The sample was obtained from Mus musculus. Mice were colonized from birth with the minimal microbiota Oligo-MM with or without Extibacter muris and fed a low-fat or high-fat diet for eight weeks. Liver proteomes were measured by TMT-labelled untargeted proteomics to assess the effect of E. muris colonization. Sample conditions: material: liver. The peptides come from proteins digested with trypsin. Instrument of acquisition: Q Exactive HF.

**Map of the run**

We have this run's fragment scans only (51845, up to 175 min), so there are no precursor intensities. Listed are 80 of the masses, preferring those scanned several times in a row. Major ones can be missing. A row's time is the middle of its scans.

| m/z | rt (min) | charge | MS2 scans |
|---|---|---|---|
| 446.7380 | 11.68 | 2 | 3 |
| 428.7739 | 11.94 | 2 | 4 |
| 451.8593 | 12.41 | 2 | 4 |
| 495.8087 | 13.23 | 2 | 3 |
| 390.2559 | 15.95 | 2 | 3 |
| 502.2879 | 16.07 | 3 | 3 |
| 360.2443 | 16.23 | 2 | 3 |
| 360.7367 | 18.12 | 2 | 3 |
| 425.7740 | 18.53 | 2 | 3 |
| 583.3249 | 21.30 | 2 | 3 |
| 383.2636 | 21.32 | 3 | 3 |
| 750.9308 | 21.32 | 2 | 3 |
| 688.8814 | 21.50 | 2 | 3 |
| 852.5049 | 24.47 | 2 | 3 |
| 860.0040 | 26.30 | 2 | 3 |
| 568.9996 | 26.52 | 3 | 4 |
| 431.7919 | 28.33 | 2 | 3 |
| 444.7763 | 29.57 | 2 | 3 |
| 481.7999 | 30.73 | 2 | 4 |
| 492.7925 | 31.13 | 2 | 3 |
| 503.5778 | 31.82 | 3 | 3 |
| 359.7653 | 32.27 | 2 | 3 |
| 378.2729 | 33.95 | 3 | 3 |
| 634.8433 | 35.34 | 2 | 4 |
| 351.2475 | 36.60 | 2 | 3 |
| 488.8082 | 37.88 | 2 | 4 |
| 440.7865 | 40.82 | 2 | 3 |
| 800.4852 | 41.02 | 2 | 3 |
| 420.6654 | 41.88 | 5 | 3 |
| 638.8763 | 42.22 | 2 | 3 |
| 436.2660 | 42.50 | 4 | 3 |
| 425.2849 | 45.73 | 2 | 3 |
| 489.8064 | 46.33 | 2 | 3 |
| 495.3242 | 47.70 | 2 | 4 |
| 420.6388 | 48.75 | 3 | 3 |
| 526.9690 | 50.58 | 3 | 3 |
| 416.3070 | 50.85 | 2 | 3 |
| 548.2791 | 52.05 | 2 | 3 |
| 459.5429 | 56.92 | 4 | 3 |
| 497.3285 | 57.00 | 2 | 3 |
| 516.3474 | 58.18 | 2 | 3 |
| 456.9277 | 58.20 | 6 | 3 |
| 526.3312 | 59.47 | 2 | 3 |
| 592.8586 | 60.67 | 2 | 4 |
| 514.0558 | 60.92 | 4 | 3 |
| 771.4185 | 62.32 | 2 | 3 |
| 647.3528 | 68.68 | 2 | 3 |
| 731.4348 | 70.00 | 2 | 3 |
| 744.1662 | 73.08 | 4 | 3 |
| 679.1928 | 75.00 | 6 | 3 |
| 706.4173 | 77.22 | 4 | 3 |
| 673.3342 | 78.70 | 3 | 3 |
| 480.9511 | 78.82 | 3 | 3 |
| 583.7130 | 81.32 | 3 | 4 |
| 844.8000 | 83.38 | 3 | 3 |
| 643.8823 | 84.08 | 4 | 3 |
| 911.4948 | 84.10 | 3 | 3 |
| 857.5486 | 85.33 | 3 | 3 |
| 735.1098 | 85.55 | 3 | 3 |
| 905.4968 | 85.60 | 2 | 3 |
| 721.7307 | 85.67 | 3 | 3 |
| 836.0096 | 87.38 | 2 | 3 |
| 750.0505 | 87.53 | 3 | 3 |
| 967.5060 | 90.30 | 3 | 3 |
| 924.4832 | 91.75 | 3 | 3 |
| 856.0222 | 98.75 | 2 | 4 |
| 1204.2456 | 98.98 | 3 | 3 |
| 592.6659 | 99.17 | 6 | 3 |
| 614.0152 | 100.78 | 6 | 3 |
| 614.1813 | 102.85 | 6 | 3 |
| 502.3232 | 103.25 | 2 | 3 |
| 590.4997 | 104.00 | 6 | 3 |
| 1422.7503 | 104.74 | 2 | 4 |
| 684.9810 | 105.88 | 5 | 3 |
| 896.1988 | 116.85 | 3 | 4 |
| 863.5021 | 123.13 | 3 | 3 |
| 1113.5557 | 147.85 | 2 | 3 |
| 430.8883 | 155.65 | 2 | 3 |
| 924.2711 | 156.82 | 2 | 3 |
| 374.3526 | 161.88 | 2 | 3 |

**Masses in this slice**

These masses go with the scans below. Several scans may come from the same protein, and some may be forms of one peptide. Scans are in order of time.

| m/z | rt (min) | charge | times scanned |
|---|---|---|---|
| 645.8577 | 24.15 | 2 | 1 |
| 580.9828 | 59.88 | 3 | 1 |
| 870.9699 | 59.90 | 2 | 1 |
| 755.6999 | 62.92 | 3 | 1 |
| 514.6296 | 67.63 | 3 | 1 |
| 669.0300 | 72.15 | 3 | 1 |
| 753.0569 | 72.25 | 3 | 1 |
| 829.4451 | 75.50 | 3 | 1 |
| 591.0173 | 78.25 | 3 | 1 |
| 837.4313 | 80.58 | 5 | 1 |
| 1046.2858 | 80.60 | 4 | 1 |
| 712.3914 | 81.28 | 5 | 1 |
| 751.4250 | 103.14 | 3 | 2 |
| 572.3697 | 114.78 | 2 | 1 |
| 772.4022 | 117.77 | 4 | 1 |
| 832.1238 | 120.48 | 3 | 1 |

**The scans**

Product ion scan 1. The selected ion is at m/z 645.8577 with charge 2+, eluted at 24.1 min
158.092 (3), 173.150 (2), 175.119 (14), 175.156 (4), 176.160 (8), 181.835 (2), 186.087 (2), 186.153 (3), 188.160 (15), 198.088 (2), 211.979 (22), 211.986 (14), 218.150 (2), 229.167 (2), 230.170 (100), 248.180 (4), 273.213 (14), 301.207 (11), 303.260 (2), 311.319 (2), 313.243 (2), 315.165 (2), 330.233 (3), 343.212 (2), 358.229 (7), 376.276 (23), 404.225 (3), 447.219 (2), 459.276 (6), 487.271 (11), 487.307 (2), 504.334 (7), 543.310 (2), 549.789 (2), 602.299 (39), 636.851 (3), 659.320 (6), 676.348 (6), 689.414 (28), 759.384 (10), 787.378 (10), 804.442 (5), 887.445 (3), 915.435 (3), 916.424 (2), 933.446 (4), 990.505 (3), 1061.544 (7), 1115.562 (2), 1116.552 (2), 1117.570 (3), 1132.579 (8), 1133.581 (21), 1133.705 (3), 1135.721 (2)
What it could be: {"(+229.16)-AGEDGQQK(+229.16)": "confident"}
Protein: Predicted gene 45140 (Gm45140, A0A0N4SW17)
Assigned peaks: [(230.170, "whole tag"), (273.213, "a1"), (301.207, "b1"), (330.233, "a2"), (358.229, "b2"), (376.276, "y1"), (459.276, "a3"), (487.271, "b3"), (487.307, "y2-NH3"), (504.334, "y2"), (602.299, "b4"), (636.851, "precursor-H2O^2"), (659.320, "b5"), (689.414, "y4"), (759.384, "a6"), (787.378, "b6"), (804.442, "y5"), (887.445, "a7"), (915.435, "b7"), (990.505, "y7")]

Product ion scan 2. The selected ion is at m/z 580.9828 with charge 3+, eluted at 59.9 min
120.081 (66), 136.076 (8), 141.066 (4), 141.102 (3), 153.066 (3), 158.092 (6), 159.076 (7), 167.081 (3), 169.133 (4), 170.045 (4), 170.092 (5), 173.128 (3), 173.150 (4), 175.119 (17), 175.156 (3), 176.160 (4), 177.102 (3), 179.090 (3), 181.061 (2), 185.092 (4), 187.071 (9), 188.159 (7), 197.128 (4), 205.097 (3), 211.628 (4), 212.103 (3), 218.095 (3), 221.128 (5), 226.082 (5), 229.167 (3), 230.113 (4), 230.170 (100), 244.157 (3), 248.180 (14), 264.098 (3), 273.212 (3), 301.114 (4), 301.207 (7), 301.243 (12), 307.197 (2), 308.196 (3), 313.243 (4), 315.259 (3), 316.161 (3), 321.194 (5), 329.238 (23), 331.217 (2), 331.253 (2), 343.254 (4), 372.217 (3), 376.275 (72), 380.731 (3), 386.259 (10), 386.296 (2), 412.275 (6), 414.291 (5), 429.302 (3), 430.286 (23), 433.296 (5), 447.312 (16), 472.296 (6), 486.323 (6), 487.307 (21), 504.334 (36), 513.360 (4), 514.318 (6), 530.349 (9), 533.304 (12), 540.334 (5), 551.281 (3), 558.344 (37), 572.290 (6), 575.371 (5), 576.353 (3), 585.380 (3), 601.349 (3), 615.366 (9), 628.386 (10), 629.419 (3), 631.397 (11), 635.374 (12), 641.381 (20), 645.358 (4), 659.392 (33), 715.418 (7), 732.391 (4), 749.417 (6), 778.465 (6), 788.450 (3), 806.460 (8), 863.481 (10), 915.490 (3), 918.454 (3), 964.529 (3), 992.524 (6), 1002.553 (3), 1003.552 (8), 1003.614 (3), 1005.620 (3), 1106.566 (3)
What it could be: {"(+229.16)-VTQTFGENMQK(+229.16)": "confident"}
Protein: Apolipoprotein A-IV (Apoa4, P06728)
Assigned peaks: [(120.081, "Imm-F"), (159.076, "int GE-CO"), (177.102, "int FG-CO"), (187.071, "int GE"), (205.097, "int FG"), (212.103, "int TQ-H2O"), (230.113, "int TQ"), (230.170, "whole tag"), (244.157, "y2-NH3^2"), (301.114, "int GEN"), (301.243, "a1"), (329.238, "b1"), (376.275, "y1"), (412.275, "b2-H2O"), (430.286, "b2"), (486.323, "y2-H2O"), (487.307, "y2-NH3"), (504.334, "y2"), (530.349, "a3"), (540.334, "b3-H2O"), (558.344, "b3"), (631.397, "a4"), (635.374, "y3"), (641.381, "b4-H2O"), (659.392, "b4"), (732.391, "y4-NH3"), (749.417, "y4"), (778.465, "a5"), (788.450, "b5-H2O"), (806.460, "b5"), (863.481, "b6"), (918.454, "y6-NH3"), (964.529, "a7"), (992.524, "b7"), (1106.566, "b8")]

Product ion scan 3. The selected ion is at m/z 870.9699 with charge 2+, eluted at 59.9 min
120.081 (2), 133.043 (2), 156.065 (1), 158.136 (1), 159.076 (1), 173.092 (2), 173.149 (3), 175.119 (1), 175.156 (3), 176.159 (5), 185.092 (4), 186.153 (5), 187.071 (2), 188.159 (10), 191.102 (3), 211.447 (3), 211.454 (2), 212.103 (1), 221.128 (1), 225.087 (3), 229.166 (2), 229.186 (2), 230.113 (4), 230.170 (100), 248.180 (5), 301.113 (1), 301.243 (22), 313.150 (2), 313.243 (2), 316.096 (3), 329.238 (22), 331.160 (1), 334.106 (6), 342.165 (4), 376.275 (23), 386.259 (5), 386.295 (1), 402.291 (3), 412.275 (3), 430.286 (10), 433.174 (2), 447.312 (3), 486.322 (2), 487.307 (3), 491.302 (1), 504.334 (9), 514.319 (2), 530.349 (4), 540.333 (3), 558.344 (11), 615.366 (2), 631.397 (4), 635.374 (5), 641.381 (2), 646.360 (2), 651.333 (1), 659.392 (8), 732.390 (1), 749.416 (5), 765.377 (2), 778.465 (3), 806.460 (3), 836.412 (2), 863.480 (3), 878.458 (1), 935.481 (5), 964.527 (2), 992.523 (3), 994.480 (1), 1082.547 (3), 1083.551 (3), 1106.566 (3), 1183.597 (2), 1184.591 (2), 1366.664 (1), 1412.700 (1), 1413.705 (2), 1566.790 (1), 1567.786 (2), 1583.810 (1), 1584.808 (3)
The same neutral mass as scan 2, at another charge and at about the same time. The peaks in common include that scan's b5, b6, b7, b8, y1, y2, y3 and y4.
What it could be: {"(+229.16)-VTQTFGENMQK(+229.16)": "confident"}
Protein: Apolipoprotein A-IV (Apoa4, P06728)
Assigned peaks: [(120.081, "Imm-F"), (159.076, "int GE-CO"), (187.071, "int GE"), (212.103, "int TQ-H2O"), (230.113, "int TQ"), (230.170, "whole tag"), (301.113, "int GEN"), (301.243, "a1"), (313.150, "int TQT-H2O"), (329.238, "b1"), (331.160, "int TQT"), (376.275, "y1"), (402.291, "a2"), (412.275, "b2-H2O"), (430.286, "b2"), (486.322, "y2-H2O"), (487.307, "y2-NH3"), (504.334, "y2"), (530.349, "a3"), (540.333, "b3-H2O"), (558.344, "b3"), (631.397, "a4"), (635.374, "y3"), (641.381, "b4-H2O"), (659.392, "b4"), (732.390, "y4-NH3"), (749.416, "y4"), (778.465, "a5"), (806.460, "b5"), (863.480, "b6"), (878.458, "y5"), (935.481, "y6"), (964.527, "a7"), (992.523, "b7"), (1082.547, "y7"), (1083.551, "y7 M+1"), (1106.566, "b8"), (1183.597, "y8"), (1184.591, "y8 M+1"), (1412.700, "y10")]

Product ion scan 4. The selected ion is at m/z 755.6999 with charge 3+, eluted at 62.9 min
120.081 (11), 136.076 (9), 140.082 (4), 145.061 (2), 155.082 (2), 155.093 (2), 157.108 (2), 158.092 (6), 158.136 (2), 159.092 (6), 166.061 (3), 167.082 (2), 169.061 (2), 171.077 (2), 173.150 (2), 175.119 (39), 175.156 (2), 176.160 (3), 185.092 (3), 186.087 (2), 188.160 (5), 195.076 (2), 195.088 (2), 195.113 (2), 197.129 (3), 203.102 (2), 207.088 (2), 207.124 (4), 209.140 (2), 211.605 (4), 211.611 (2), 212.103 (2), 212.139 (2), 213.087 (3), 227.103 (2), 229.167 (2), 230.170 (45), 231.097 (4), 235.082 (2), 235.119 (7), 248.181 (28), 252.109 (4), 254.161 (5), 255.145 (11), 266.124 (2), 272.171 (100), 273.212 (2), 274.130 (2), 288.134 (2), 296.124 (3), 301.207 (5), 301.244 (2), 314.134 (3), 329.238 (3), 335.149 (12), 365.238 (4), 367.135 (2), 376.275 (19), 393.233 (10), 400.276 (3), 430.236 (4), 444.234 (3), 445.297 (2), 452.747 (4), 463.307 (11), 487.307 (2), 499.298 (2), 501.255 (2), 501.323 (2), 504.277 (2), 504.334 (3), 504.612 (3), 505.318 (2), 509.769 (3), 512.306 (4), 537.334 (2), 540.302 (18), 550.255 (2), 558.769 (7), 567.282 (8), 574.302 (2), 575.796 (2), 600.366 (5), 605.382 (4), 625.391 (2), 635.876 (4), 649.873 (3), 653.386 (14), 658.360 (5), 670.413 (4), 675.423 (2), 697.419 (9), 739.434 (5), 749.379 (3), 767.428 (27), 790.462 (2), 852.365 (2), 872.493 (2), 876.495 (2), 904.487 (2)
What it could be: {"(+229.16)-YFLNHNDQTTTWQDPR": "confident"}
Protein: Transcriptional coactivator YAP1 (Yap1, P46938)
Assigned peaks: [(120.081, "Imm-F"), (136.076, "Imm-Y"), (157.108, "y1-H2O"), (158.092, "y1-NH3"), (159.092, "Imm-W"), (175.119, "y1"), (185.092, "int DP-CO"), (203.102, "int TT"), (213.087, "int DP"), (230.170, "whole tag"), (252.109, "int NH"), (254.161, "y2-H2O"), (255.145, "y2-NH3"), (272.171, "y2"), (288.134, "int TW"), (365.238, "a1"), (367.135, "int HND"), (393.233, "b1"), (444.234, "b5-NH3^2"), (452.747, "b5^2"), (501.255, "b6-NH3^2"), (509.769, "b6^2"), (512.306, "a2"), (540.302, "b2"), (558.769, "b7-NH3^2"), (567.282, "b7^2"), (625.391, "a3"), (653.386, "b3"), (739.434, "a4"), (767.428, "b4"), (876.495, "a5"), (904.487, "b5")]

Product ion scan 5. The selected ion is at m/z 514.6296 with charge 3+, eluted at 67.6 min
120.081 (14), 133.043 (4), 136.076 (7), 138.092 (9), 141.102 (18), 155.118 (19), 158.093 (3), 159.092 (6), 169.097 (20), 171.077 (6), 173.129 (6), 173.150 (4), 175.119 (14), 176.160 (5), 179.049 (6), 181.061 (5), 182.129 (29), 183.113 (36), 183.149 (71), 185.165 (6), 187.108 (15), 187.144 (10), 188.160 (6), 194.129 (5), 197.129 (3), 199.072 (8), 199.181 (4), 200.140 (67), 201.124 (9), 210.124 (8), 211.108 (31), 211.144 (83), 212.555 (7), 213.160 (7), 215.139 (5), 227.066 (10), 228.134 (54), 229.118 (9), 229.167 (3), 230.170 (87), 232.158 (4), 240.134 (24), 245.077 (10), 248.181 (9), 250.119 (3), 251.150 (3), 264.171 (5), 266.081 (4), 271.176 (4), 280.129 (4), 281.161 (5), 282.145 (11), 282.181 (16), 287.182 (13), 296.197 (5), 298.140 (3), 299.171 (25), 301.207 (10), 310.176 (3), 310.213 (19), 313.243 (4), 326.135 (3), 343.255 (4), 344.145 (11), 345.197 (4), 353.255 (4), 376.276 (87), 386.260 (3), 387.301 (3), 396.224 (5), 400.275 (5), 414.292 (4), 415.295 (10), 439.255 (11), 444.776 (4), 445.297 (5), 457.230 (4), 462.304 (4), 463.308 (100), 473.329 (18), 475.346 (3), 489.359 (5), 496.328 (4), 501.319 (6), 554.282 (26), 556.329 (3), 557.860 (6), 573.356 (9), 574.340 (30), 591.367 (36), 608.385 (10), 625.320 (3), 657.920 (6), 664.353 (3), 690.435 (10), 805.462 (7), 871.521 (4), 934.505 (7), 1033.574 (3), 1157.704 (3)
What it could be: {"NLAPLVEDVQSK(+229.16)": "confident"}
Protein: Apolipoprotein A-IV (Apoa4, P06728)
Assigned peaks: [(200.140, "a2"), (210.124, "b2-H2O"), (211.108, "b2-NH3"), (228.134, "b2"), (230.170, "whole tag"), (232.158, "y2^2"), (271.176, "a3"), (281.161, "b3-H2O"), (282.145, "b3-NH3"), (282.181, "int LAP"), (287.182, "y3-H2O^2"), (299.171, "b3"), (310.213, "int PLV"), (326.135, "int VED-H2O"), (344.145, "int VED"), (376.276, "y1"), (396.224, "b4"), (439.255, "int PLVE"), (445.297, "y2-H2O"), (457.230, "int LVED"), (463.308, "y2"), (554.282, "int PLVED"), (573.356, "y3-H2O"), (574.340, "y3-NH3"), (591.367, "y3"), (690.435, "y4"), (805.462, "y5"), (934.505, "y6"), (1033.574, "y7")]

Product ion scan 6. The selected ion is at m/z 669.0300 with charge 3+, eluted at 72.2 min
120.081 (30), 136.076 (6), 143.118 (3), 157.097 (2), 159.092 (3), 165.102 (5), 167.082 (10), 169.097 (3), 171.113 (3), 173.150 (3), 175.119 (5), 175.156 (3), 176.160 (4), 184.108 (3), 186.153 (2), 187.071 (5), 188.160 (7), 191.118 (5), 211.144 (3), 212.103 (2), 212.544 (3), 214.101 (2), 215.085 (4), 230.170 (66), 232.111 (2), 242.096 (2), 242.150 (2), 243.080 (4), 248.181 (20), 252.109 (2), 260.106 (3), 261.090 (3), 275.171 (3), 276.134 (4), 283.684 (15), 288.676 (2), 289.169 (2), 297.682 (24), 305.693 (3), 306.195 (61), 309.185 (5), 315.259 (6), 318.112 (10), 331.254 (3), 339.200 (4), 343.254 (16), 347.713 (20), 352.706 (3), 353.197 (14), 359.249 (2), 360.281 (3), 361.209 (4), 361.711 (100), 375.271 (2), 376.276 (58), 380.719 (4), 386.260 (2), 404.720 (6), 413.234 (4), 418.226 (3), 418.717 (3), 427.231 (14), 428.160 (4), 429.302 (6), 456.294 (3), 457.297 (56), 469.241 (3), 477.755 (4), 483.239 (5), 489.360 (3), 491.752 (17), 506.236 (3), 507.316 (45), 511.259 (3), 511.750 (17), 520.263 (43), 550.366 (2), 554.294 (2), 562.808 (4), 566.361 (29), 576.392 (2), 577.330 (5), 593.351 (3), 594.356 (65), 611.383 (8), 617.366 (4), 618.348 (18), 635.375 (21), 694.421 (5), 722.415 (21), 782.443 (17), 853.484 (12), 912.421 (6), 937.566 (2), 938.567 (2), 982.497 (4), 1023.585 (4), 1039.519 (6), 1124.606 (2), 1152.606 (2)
What it could be: {"(+229.16)-LNHQMEGLAFQMK(+229.16)": "confident"}
Protein: Apolipoprotein A-IV (Apoa4, P06728)
Assigned peaks: [(120.081, "Imm-F"), (143.118, "int GL-CO"), (171.113, "int GL"), (187.071, "int EG"), (230.170, "whole tag"), (232.111, "int QM-CO"), (242.150, "int GLA"), (243.080, "int ME-H2O"), (252.109, "int NH"), (260.106, "int QM"), (261.090, "int ME"), (276.134, "int FQ"), (288.676, "b3-H2O^2"), (289.169, "b3-NH3^2"), (297.682, "b3^2"), (315.259, "a1"), (318.112, "int MEG"), (343.254, "b1"), (352.706, "b4-H2O^2"), (353.197, "b4-NH3^2"), (359.249, "y1-NH3"), (361.711, "b4^2"), (376.276, "y1"), (418.226, "b5-H2O^2"), (418.717, "b5-NH3^2"), (427.231, "b5^2"), (429.302, "a2"), (457.297, "b2"), (483.239, "b6-NH3^2"), (491.752, "b6^2"), (507.316, "y2"), (511.259, "b7-H2O^2"), (511.750, "b7-NH3^2"), (520.263, "b7^2"), (566.361, "a3"), (577.330, "b3-NH3"), (594.356, "b3"), (617.366, "y3-H2O"), (618.348, "y3-NH3"), (635.375, "y3"), (694.421, "a4"), (722.415, "b4"), (782.443, "y4"), (853.484, "y5"), (982.497, "b6"), (1023.585, "y7"), (1039.519, "b7"), (1124.606, "a8"), (1152.606, "b8")]

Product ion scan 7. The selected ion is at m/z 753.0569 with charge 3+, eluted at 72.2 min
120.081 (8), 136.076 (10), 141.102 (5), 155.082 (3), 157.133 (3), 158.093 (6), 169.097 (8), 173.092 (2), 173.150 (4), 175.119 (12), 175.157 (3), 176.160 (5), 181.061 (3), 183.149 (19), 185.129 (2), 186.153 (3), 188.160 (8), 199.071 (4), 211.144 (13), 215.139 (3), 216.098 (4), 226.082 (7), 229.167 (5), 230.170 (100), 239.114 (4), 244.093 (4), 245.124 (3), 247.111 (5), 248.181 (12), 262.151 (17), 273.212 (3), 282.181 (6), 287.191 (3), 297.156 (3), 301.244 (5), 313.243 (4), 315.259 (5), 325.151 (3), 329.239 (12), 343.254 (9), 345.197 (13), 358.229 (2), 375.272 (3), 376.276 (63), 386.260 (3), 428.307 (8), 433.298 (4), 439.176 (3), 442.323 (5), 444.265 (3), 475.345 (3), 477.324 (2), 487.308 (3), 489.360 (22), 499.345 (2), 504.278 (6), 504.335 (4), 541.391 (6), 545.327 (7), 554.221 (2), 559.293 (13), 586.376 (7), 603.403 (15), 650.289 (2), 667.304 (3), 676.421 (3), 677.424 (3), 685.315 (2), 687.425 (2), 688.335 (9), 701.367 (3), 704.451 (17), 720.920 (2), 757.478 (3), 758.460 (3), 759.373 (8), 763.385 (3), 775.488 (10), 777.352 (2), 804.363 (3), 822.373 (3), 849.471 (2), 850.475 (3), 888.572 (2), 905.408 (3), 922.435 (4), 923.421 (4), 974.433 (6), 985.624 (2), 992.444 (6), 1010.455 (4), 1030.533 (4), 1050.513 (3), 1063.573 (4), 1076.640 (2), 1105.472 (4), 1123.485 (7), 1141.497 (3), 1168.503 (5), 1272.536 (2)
What it could be: {"ENVDNLHTSMMPLATNLK(+229.16)": "confident"}
Protein: Apolipoprotein A-IV (Apoa4, P06728)
Assigned peaks: [(216.098, "a2"), (226.082, "b2-H2O"), (230.170, "whole tag"), (244.093, "b2"), (282.181, "int PLA"), (325.151, "b3-H2O"), (376.276, "y1"), (489.360, "y2"), (554.221, "b5-H2O"), (586.376, "y3-NH3"), (603.403, "y3"), (667.304, "b6-H2O"), (685.315, "b6"), (687.425, "y4-NH3"), (704.451, "y4"), (757.478, "y5-H2O"), (758.460, "y5-NH3"), (775.488, "y5"), (777.352, "b14^2"), (804.363, "b7-H2O"), (822.373, "b7"), (888.572, "y6"), (905.408, "b8-H2O"), (923.421, "b8"), (985.624, "y7"), (992.444, "b9-H2O"), (1010.455, "b9"), (1123.485, "b10-H2O"), (1141.497, "b10"), (1272.536, "b11")]

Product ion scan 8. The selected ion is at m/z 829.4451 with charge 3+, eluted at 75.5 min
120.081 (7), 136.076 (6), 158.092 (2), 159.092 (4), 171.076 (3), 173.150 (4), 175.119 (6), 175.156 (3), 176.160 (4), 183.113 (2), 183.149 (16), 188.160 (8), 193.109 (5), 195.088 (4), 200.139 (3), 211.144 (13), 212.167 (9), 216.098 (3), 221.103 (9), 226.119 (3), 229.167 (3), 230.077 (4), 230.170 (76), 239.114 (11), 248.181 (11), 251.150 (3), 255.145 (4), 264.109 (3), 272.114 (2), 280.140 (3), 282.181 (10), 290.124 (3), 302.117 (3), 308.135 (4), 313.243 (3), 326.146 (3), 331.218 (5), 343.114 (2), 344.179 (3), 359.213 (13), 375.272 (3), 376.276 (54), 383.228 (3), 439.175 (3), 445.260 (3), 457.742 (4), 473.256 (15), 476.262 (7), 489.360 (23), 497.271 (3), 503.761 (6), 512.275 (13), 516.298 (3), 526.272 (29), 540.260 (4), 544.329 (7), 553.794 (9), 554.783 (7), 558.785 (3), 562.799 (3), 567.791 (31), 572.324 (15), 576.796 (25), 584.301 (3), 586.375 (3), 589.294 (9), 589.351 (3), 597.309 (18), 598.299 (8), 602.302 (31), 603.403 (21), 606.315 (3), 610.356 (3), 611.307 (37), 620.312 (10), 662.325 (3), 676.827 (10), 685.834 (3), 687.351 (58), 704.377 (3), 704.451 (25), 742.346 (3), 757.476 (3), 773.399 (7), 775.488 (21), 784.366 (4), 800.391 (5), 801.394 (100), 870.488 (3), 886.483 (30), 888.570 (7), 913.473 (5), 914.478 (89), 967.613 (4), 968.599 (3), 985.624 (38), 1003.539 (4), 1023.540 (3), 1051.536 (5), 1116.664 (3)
Relative to scan 7, this peptide measures about 229.16 Da heavier. The peaks in common include that scan's y1, y2, y3, y4, y5, y6 and y7. Moved by the same mass: that scan's b2 to 473.256, b6 to 914.478, b7 to 1051.536.
What it could be: {"(+229.16)-ENVDNLHTSMMPLATNLK(+229.16)": "confident"}
Protein: Apolipoprotein A-IV (Apoa4, P06728)
Assigned peaks: [(183.149, "int PL-CO"), (211.144, "int PL"), (216.098, "int TN"), (221.103, "int HT-H2O"), (230.077, "int DN"), (230.170, "whole tag"), (239.114, "int HT"), (251.150, "int LH"), (282.181, "int PLA"), (308.135, "int HTS-H2O"), (326.146, "int HTS"), (331.218, "a1"), (359.213, "b1"), (376.276, "y1"), (383.228, "int PLAT"), (445.260, "a2"), (473.256, "b2"), (489.360, "y2"), (497.271, "int PLATN"), (526.272, "b7^2"), (544.329, "a3"), (567.791, "b8-H2O^2"), (572.324, "b3"), (576.796, "b8^2"), (586.375, "y3-NH3"), (603.403, "y3"), (610.356, "int PLATNL"), (611.307, "b9-H2O^2"), (620.312, "b9^2"), (676.827, "b10-H2O^2"), (685.834, "b10^2"), (687.351, "b4"), (704.451, "y4"), (742.346, "b11-H2O^2"), (757.476, "y5-H2O"), (773.399, "a5"), (775.488, "y5"), (784.366, "b5-NH3"), (801.394, "b5"), (886.483, "a6"), (888.570, "y6"), (914.478, "b6"), (967.613, "y7-H2O"), (968.599, "y7-NH3"), (985.624, "y7"), (1023.540, "a7"), (1051.536, "b7"), (1116.664, "y8")]

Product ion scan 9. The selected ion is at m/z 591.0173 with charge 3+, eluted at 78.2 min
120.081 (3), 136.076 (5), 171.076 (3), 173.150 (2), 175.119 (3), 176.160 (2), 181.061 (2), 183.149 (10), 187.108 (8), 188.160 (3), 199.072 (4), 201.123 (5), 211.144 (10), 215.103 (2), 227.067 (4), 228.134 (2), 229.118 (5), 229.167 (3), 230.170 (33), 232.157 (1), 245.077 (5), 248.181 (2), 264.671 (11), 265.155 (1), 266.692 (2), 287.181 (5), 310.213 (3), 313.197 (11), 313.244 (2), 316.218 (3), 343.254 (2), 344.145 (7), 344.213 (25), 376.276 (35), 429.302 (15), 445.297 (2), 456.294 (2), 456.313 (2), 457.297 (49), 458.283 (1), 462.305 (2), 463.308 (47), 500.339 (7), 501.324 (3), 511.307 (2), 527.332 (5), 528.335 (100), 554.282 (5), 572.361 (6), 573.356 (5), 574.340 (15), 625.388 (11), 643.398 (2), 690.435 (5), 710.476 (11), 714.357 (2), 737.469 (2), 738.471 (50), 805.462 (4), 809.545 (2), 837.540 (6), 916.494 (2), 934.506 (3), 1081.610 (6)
Relative to scan 5, this peptide measures about 229.16 Da heavier. The peaks in common include that scan's y1, y2, y2^2, y4, y5 and y6. Shifted by that mass: that scan's b2 to 457.297, b3 to 528.335, b4 to 625.388.
What it could be: {"(+229.16)-NLAPLVEDVQSK(+229.16)": "confident"}
Protein: Apolipoprotein A-IV (Apoa4, P06728)
Assigned peaks: [(183.149, "int PL-CO"), (187.108, "int DV-CO"), (201.123, "int VE-CO"), (211.144, "int PL"), (215.103, "int DV"), (227.067, "int ED-H2O"), (228.134, "int VQ"), (229.118, "int VE"), (230.170, "whole tag"), (232.157, "y2^2"), (245.077, "int ED"), (287.181, "y3-H2O^2"), (310.213, "int PLV"), (316.218, "a1"), (344.145, "int VED"), (344.213, "b1"), (376.276, "y1"), (429.302, "a2"), (445.297, "y2-H2O"), (457.297, "b2"), (463.308, "y2"), (500.339, "a3"), (511.307, "b3-NH3"), (528.335, "b3"), (554.282, "int PLVED"), (573.356, "y3-H2O"), (574.340, "y3-NH3"), (625.388, "b4"), (690.435, "y4"), (710.476, "a5"), (738.471, "b5"), (805.462, "y5"), (809.545, "a6"), (837.540, "b6"), (916.494, "y6-H2O"), (934.506, "y6"), (1081.610, "b8")]

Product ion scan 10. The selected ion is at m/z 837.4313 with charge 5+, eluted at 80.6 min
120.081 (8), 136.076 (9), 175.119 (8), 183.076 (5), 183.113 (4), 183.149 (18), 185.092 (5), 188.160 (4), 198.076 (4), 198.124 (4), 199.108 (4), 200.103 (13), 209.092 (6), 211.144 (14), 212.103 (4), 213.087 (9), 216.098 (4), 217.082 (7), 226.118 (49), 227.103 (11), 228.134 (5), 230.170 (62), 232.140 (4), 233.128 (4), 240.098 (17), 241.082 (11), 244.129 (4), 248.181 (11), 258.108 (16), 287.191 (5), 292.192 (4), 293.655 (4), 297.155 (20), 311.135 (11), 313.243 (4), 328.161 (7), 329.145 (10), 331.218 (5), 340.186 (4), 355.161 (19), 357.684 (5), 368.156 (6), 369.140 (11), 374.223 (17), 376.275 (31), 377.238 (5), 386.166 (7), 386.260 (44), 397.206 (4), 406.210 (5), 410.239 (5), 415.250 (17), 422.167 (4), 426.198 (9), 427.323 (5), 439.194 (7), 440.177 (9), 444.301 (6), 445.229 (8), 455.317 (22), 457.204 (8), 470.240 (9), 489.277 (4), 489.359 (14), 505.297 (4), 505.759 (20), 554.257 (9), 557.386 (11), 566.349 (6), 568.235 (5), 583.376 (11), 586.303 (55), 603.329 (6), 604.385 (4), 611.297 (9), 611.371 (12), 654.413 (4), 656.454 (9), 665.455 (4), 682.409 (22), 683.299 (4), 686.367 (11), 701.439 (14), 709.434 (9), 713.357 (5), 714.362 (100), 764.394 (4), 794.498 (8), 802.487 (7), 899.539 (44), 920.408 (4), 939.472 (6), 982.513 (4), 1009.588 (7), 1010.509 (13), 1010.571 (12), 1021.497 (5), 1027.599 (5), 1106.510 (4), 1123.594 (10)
What it could be: {"(+229.16)-GSPDQPQALPLPEQAQEQAQEQAQEQVQPK(+229.16)PLES as its M+1 isotope": "unlikely", "(+229.16)-GSPDQPQALPLPEQ(+0.98)AQEQAQEQAQEQVQPK(+229.16)PLES": "unlikely", "(+229.16)-GSPDQPQALPLPEQAQEQAQEQ(+0.98)AQEQVQPK(+229.16)PLES": "unlikely", "(+229.16)-GSPDQPQALPLPEQAQEQ(+0.98)AQEQAQEQVQPK(+229.16)PLES": "unlikely"}
The 1 Da shift has two readings: isotope or deamidation.
Protein: Apolipoprotein A-IV (Apoa4, P06728), if the peptide is right
Assigned peaks (top candidate): [(217.082, "y2-H2O"), (230.170, "whole tag"), (287.191, "b1"), (297.155, "int PQA"), (311.135, "int EQA-H2O"), (328.161, "int QAQ"), (329.145, "int EQA"), (340.186, "int LPE"), (355.161, "int PEQ"), (368.156, "int QEQ-H2O"), (374.223, "b2"), (386.166, "int QEQ"), (410.239, "int PQAL"), (426.198, "int PEQA"), (445.229, "y4"), (457.204, "int EQAQ"), (505.297, "y7-H2O^2"), (554.257, "int PEQAQ"), (583.376, "int QPK(+229.16)"), (586.303, "b4"), (665.455, "int PK(+229.16)PL"), (683.299, "int PEQAQE"), (686.367, "a5"), (714.362, "b5"), (794.498, "int PK(+229.16)PLE"), (802.487, "y5"), (899.539, "y6"), (939.472, "b7"), (982.513, "a8"), (1009.588, "y7-H2O"), (1010.509, "b8"), (1010.571, "y7-NH3"), (1027.599, "y7"), (1123.594, "b9")]

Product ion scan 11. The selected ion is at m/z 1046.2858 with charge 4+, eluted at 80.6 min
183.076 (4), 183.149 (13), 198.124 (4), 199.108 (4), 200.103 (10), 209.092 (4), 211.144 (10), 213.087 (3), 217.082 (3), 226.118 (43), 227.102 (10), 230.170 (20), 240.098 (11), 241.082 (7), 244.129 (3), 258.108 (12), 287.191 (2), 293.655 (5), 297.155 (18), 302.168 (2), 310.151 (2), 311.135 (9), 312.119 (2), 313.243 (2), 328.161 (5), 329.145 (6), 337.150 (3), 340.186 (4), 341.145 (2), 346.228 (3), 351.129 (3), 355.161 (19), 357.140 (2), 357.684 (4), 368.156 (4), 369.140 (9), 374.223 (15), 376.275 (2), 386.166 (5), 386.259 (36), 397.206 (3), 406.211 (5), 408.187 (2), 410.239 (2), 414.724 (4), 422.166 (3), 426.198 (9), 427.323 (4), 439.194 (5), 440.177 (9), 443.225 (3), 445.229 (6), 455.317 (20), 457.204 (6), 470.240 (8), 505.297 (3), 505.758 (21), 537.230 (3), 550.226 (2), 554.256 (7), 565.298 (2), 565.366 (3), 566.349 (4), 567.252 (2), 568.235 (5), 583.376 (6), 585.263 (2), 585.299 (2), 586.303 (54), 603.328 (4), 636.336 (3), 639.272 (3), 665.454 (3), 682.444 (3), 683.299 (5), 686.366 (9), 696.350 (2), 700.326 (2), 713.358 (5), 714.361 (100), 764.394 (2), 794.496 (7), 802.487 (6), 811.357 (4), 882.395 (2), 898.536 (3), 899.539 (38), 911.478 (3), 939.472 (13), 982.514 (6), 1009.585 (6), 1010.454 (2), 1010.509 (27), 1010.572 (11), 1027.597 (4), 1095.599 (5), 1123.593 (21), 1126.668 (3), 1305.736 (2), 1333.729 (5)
What it could be: {"(+229.16)-GSPDQPQALPLPEQAQEQAQEQAQEQVQPK(+229.16)PLES": "probable"}
Protein: Apolipoprotein A-IV (Apoa4, P06728)
Assigned peaks: [(217.082, "y2-H2O"), (230.170, "whole tag"), (287.191, "b1"), (297.155, "int PQA"), (311.135, "int EQA-H2O"), (328.161, "int QAQ"), (329.145, "int EQA"), (337.150, "int PEQ-H2O"), (340.186, "int LPE"), (341.145, "int PDQ"), (346.228, "a2"), (355.161, "int PEQ"), (368.156, "int QEQ-H2O"), (374.223, "b2"), (386.166, "int QEQ"), (410.239, "int PQAL"), (426.198, "int PEQA"), (445.229, "y4"), (457.204, "int EQAQ"), (505.297, "y7-H2O^2"), (554.256, "int PEQAQ"), (565.298, "int PLPEQ"), (583.376, "int QPK(+229.16)"), (586.303, "b4"), (636.336, "int PLPEQA"), (665.454, "int PK(+229.16)PL"), (682.444, "int VQPK(+229.16)"), (683.299, "int PEQAQE"), (686.366, "a5"), (696.350, "b5-H2O"), (714.361, "b5"), (794.496, "int PK(+229.16)PLE"), (802.487, "y5"), (899.539, "y6"), (911.478, "y14-H2O^2"), (939.472, "b7"), (982.514, "a8"), (1009.585, "y7-H2O"), (1010.509, "b8"), (1010.572, "y7-NH3"), (1027.597, "y7"), (1095.599, "a9"), (1123.593, "b9"), (1126.668, "y8"), (1305.736, "a11"), (1333.729, "b11")]

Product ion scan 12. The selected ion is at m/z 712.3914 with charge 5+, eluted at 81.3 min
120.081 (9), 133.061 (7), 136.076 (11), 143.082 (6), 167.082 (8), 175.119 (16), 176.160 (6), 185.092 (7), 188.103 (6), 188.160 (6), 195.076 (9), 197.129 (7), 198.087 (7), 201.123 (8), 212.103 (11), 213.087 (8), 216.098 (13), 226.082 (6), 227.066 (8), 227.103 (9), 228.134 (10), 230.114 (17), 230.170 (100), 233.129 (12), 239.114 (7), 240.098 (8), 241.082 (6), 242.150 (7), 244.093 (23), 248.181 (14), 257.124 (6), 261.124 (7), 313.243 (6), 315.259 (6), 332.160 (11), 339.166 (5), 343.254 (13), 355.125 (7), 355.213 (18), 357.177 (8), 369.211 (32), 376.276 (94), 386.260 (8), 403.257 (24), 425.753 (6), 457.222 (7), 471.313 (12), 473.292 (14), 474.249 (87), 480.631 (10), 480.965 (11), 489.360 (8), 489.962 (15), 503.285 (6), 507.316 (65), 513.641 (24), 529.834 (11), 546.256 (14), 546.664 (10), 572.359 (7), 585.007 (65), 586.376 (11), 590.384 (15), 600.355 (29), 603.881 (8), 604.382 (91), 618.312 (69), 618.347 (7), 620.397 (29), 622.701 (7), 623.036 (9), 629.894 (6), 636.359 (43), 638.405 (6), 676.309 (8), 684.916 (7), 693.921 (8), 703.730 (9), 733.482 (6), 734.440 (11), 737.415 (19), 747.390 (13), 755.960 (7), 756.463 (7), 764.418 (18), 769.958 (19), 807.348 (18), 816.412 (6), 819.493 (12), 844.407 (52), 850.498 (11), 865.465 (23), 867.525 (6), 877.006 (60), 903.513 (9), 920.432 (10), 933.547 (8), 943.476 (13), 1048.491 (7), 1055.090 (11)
What it could be: {"(+229.16)-LQEHLK(+229.16)PYAVDLQDQINTQTQEMK(+229.16)": "confident"}
Protein: Apolipoprotein A-IV (Apoa4, P06728)
Assigned peaks: [(136.076, "Imm-Y"), (188.103, "int NT-CO"), (198.087, "int NT-H2O"), (212.103, "int TQ-H2O"), (216.098, "int NT"), (228.134, "int IN"), (230.114, "int TQ"), (230.170, "whole tag"), (233.129, "int PY-CO"), (242.150, "int LQ"), (244.093, "int QD"), (261.124, "int PY"), (315.259, "a1"), (332.160, "int PYA"), (343.254, "b1"), (357.177, "int DLQ"), (369.211, "b4^2"), (376.276, "y1"), (403.257, "b6^3"), (425.753, "b5^2"), (471.313, "b2"), (489.962, "b8^3"), (507.316, "y2"), (513.641, "b9^3"), (546.256, "int PYAVD"), (546.664, "b10^3"), (572.359, "a3"), (585.007, "b11^3"), (600.355, "b3"), (604.382, "b6^2"), (618.347, "y3-H2O"), (622.701, "b12^3"), (623.036, "b12^3 M+1"), (636.359, "y3"), (703.730, "b14^3"), (734.440, "b8^2"), (737.415, "b4"), (747.390, "y4-NH3"), (764.418, "y4"), (769.958, "b9^2"), (819.493, "b10^2"), (850.498, "b5"), (865.465, "y5"), (877.006, "b11^2"), (933.547, "b12^2"), (1055.090, "b14^2")]

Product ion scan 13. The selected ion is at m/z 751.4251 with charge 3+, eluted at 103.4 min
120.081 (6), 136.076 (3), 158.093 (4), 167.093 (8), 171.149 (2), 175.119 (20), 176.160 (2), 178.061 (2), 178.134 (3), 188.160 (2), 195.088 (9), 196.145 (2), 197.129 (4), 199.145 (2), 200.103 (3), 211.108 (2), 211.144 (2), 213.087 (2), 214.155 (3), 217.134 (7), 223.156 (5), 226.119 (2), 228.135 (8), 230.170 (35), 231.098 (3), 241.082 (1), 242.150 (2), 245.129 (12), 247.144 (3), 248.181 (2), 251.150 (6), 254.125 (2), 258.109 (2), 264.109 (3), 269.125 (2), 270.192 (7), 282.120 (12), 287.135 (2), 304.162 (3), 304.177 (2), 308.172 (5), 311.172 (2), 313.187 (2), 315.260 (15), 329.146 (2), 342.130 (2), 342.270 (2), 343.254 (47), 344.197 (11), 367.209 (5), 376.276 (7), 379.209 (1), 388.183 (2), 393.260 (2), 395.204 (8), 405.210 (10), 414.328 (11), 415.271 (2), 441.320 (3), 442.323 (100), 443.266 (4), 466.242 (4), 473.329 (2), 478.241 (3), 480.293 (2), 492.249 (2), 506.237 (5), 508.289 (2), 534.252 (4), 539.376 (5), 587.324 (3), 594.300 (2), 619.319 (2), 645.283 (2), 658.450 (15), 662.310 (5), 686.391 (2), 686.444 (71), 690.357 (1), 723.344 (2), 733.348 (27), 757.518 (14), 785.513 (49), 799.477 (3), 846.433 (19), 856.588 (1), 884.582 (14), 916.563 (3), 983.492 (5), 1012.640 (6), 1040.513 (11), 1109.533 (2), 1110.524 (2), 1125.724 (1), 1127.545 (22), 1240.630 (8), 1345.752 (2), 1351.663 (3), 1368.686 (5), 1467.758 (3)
What it could be: {"(+229.16)-LVPFVVQLSGHLAQETER": "confident"}
Protein: Apolipoprotein A-IV (Apoa4, P06728)
Assigned peaks: [(120.081, "Imm-F"), (158.093, "y1-NH3"), (167.093, "int GH-CO"), (171.149, "int VV-CO"), (175.119, "y1"), (195.088, "int GH"), (197.129, "int VP"), (199.145, "int VV"), (200.103, "int AQ"), (213.087, "int ET-H2O"), (214.155, "int QL-CO"), (217.134, "int PF-CO"), (223.156, "int HL-CO"), (228.135, "int VQ"), (230.170, "whole tag"), (231.098, "int ET"), (242.150, "int QL"), (245.129, "int PF"), (247.144, "int FV"), (251.150, "int HL"), (258.109, "int QE"), (264.109, "int SGH-H2O"), (282.120, "int SGH"), (287.135, "y2-NH3"), (304.162, "y2"), (308.172, "int GHL"), (313.187, "int LAQ"), (315.260, "a1"), (329.146, "int AQE"), (343.254, "b1"), (344.197, "int VPF"), (379.209, "int GHLA"), (388.183, "y3-NH3"), (395.204, "int LSGH"), (405.210, "y3"), (414.328, "a2"), (442.323, "b2"), (443.266, "int VPFV"), (492.249, "y8^2"), (534.252, "y4"), (539.376, "b3"), (645.283, "y5-NH3"), (658.450, "a4"), (662.310, "y5"), (686.444, "b4"), (733.348, "y6"), (757.518, "a5"), (785.513, "b5"), (846.433, "y7"), (856.588, "a6"), (884.582, "b6"), (983.492, "y8"), (1012.640, "b7"), (1040.513, "y9"), (1109.533, "y10-H2O"), (1110.524, "y10-NH3"), (1125.724, "b8"), (1127.545, "y10"), (1240.630, "y11"), (1351.663, "y12-NH3"), (1368.686, "y12"), (1467.758, "y13")]

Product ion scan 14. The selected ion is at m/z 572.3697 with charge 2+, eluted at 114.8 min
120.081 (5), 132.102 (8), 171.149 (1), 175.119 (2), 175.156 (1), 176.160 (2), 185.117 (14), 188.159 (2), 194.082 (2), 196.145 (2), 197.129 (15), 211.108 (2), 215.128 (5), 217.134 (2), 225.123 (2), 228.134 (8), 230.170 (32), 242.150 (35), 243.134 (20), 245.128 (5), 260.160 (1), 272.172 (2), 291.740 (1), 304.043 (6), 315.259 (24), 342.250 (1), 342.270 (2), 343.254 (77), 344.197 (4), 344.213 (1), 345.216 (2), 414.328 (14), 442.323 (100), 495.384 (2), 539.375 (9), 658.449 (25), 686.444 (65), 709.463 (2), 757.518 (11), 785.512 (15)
Compared with scan 13, the neutral mass is about 1108.53 Da lighter. Shared peaks include scan 13's b1, b2, b3, b4 and b5. Moved by the same mass: scan 13's y11 to 132.102 (y1 here), y12 to 260.160 (y2 here).
What it could be: {"(+229.16)-LVPFVVQL": "confident"}
Protein: Apolipoprotein A-IV (Apoa4, P06728)
Assigned peaks: [(120.081, "Imm-F"), (132.102, "y1"), (197.129, "int VP"), (217.134, "int PF-CO"), (228.134, "int VQ"), (230.170, "whole tag"), (242.150, "y2-H2O"), (243.134, "y2-NH3"), (245.128, "int PF"), (260.160, "y2"), (315.259, "a1"), (343.254, "b1"), (344.197, "int VPF"), (414.328, "a2"), (442.323, "b2"), (539.375, "b3"), (658.449, "a4"), (686.444, "b4"), (757.518, "a5"), (785.512, "b5")]

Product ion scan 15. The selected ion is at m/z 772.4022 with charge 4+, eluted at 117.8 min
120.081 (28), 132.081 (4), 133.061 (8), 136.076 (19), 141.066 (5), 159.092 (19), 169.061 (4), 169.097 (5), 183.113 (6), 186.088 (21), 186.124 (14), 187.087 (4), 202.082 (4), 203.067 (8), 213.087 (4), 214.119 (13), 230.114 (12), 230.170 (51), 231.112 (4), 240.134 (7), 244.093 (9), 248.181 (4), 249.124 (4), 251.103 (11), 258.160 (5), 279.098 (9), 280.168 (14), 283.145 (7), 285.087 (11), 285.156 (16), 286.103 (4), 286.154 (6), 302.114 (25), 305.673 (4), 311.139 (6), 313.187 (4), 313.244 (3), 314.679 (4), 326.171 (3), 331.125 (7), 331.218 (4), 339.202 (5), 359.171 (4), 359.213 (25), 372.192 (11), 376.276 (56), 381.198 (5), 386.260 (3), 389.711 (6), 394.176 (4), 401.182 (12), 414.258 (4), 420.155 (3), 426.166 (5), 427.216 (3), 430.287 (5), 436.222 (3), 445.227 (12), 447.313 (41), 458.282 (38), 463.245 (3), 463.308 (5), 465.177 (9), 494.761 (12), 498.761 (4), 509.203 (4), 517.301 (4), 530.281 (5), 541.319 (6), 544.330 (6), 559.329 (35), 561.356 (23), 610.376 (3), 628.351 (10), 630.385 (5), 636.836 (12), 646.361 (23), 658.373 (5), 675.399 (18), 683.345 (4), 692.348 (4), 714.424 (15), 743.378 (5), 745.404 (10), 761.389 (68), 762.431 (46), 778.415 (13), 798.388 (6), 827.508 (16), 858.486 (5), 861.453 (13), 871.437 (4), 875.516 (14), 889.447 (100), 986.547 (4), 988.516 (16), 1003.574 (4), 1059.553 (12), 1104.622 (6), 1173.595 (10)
What it could be: {"(+229.16)-EVTSDQVANVVWDYFTQLSNNAK(+229.16)": "confident"}
Protein: Apolipoprotein A-IV (Apoa4, P06728)
Assigned peaks: [(120.081, "Imm-F"), (136.076, "Imm-Y"), (159.092, "Imm-W"), (186.088, "int AN"), (186.124, "int NV-CO"), (202.082, "int SN"), (203.067, "int SD"), (214.119, "int NV"), (230.114, "int TQ"), (230.170, "whole tag"), (231.112, "int FT-H2O"), (244.093, "int DQ"), (249.124, "int FT"), (251.103, "int DY-CO"), (258.160, "int VW-CO"), (279.098, "int DY"), (283.145, "int YF-CO"), (285.156, "int VAN"), (286.154, "int VW"), (302.114, "int WD"), (311.139, "int YF"), (313.187, "int NVV"), (331.125, "int SDQ"), (331.218, "a1"), (359.213, "b1"), (376.276, "y1"), (401.182, "int VWD"), (426.166, "int DYF"), (430.287, "a2"), (447.313, "y2"), (458.282, "b2"), (465.177, "int WDY"), (541.319, "b3-H2O"), (544.330, "y3-NH3"), (559.329, "b3"), (561.356, "y3"), (628.351, "b4-H2O"), (646.361, "b4"), (658.373, "y4-NH3"), (675.399, "y4"), (743.378, "b5-H2O"), (745.404, "y5-NH3"), (761.389, "b5"), (762.431, "y5"), (858.486, "y6-NH3"), (861.453, "a6"), (871.437, "b6-H2O"), (875.516, "y6"), (889.447, "b6"), (986.547, "y7-NH3"), (988.516, "b7"), (1003.574, "y7"), (1059.553, "b8"), (1104.622, "y8"), (1173.595, "b9")]

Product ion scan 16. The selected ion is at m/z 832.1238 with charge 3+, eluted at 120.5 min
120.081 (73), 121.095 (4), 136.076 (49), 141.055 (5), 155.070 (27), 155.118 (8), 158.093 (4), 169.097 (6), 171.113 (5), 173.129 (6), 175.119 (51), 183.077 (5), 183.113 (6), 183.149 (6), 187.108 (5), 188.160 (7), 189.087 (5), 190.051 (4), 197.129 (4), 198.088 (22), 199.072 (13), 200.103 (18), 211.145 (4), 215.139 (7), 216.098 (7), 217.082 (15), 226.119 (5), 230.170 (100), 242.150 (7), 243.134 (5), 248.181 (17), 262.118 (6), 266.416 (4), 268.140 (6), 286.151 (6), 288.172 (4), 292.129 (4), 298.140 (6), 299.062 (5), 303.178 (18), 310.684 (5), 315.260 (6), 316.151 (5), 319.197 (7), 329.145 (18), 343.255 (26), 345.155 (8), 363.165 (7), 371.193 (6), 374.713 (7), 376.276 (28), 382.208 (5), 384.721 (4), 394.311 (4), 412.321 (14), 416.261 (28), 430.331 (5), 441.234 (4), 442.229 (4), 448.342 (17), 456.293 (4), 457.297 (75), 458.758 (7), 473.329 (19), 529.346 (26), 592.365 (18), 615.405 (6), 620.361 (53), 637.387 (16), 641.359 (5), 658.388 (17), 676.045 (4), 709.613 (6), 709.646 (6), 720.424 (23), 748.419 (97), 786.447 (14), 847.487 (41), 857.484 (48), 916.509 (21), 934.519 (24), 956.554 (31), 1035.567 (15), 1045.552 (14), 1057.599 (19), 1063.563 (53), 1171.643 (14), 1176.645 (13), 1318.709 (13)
What it could be: {"(+229.16)-LNYQVSEIFNTVAQELLQR": "confident"}
Protein: Ras-related protein Rab-17 (Rab17, P35292)
Assigned peaks: [(120.081, "Imm-F"), (136.076, "Imm-Y"), (158.093, "y1-NH3"), (169.097, "int VS-H2O"), (171.113, "int VA"), (175.119, "y1"), (187.108, "int VS"), (189.087, "int SE-CO"), (198.088, "int NT-H2O"), (199.072, "int SE-H2O"), (200.103, "int AQ"), (215.139, "int EI-CO"), (216.098, "int NT"), (217.082, "int SE"), (230.170, "whole tag"), (242.150, "int LQ"), (243.134, "int EI"), (262.118, "int FN"), (286.151, "y2-NH3"), (292.129, "int YQ"), (298.140, "int VSE-H2O"), (303.178, "y2"), (315.260, "a1"), (316.151, "int VSE"), (329.145, "int AQE"), (343.255, "b1"), (345.155, "int FNT-H2O"), (363.165, "int FNT"), (371.193, "int QEL"), (384.721, "y6-H2O^2"), (416.261, "y3"), (442.229, "int AQEL"), (457.297, "b2"), (529.346, "y4"), (592.365, "a3"), (620.361, "b3"), (641.359, "y5-NH3"), (658.388, "y5"), (720.424, "a4"), (748.419, "b4"), (786.447, "y6"), (847.487, "b5"), (857.484, "y7"), (916.509, "b6-H2O"), (934.519, "b6"), (956.554, "y8"), (1035.567, "a7"), (1045.552, "b7-H2O"), (1057.599, "y9"), (1063.563, "b7"), (1171.643, "y10"), (1176.645, "b8"), (1318.709, "y11")]

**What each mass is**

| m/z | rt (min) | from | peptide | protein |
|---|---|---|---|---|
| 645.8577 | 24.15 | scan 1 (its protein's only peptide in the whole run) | (+229.16)-AGEDGQQK(+229.16) | Predicted gene 45140 (A0A0N4SW17) (rests on one peptide) |
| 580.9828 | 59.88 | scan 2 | (+229.16)-VTQTFGENMQK(+229.16) | Apoa4 |
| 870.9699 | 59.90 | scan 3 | (+229.16)-VTQTFGENMQK(+229.16) | Apoa4 |
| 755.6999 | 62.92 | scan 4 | (+229.16)-YFLNHNDQTTTWQDPR | Yap1 |
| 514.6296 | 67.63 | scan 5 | NLAPLVEDVQSK(+229.16) | Apoa4 |
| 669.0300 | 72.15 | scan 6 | (+229.16)-LNHQMEGLAFQMK(+229.16) | Apoa4 |
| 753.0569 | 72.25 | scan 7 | ENVDNLHTSMMPLATNLK(+229.16) | Apoa4 |
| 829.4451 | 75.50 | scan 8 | (+229.16)-ENVDNLHTSMMPLATNLK(+229.16) | Apoa4 |
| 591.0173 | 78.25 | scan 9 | (+229.16)-NLAPLVEDVQSK(+229.16) | Apoa4 |
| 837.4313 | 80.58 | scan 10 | (+229.16)-GSPDQPQALPLPEQAQEQAQEQAQEQVQPK(+229.16)PLES as its M+1 isotope (only a guess) | Apoa4, if the peptide is right |
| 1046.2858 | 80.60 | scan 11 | (+229.16)-GSPDQPQALPLPEQAQEQAQEQAQEQVQPK(+229.16)PLES | Apoa4 |
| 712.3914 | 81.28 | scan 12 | (+229.16)-LQEHLK(+229.16)PYAVDLQDQINTQTQEMK(+229.16) | Apoa4 |
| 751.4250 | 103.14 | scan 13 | (+229.16)-LVPFVVQLSGHLAQETER | Apoa4 |
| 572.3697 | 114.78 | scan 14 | (+229.16)-LVPFVVQL | Apoa4 |
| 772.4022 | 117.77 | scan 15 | (+229.16)-EVTSDQVANVVWDYFTQLSNNAK(+229.16) | Apoa4 |
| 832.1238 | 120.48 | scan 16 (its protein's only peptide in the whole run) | (+229.16)-LNYQVSEIFNTVAQELLQR | Rab17 (rests on one peptide) |

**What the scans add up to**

- Scans 2, 3, 5, 6, 7, 8, 9, 11, 12, 13, 14 and 15: 9 peptides of Apolipoprotein A-IV (Apoa4, P06728). These scans cover residues 21-43, 80-97, 120-154, 170-187, 234-246, 266-277 and 362-395 of its 395 residues. Scan 10 may belong here too.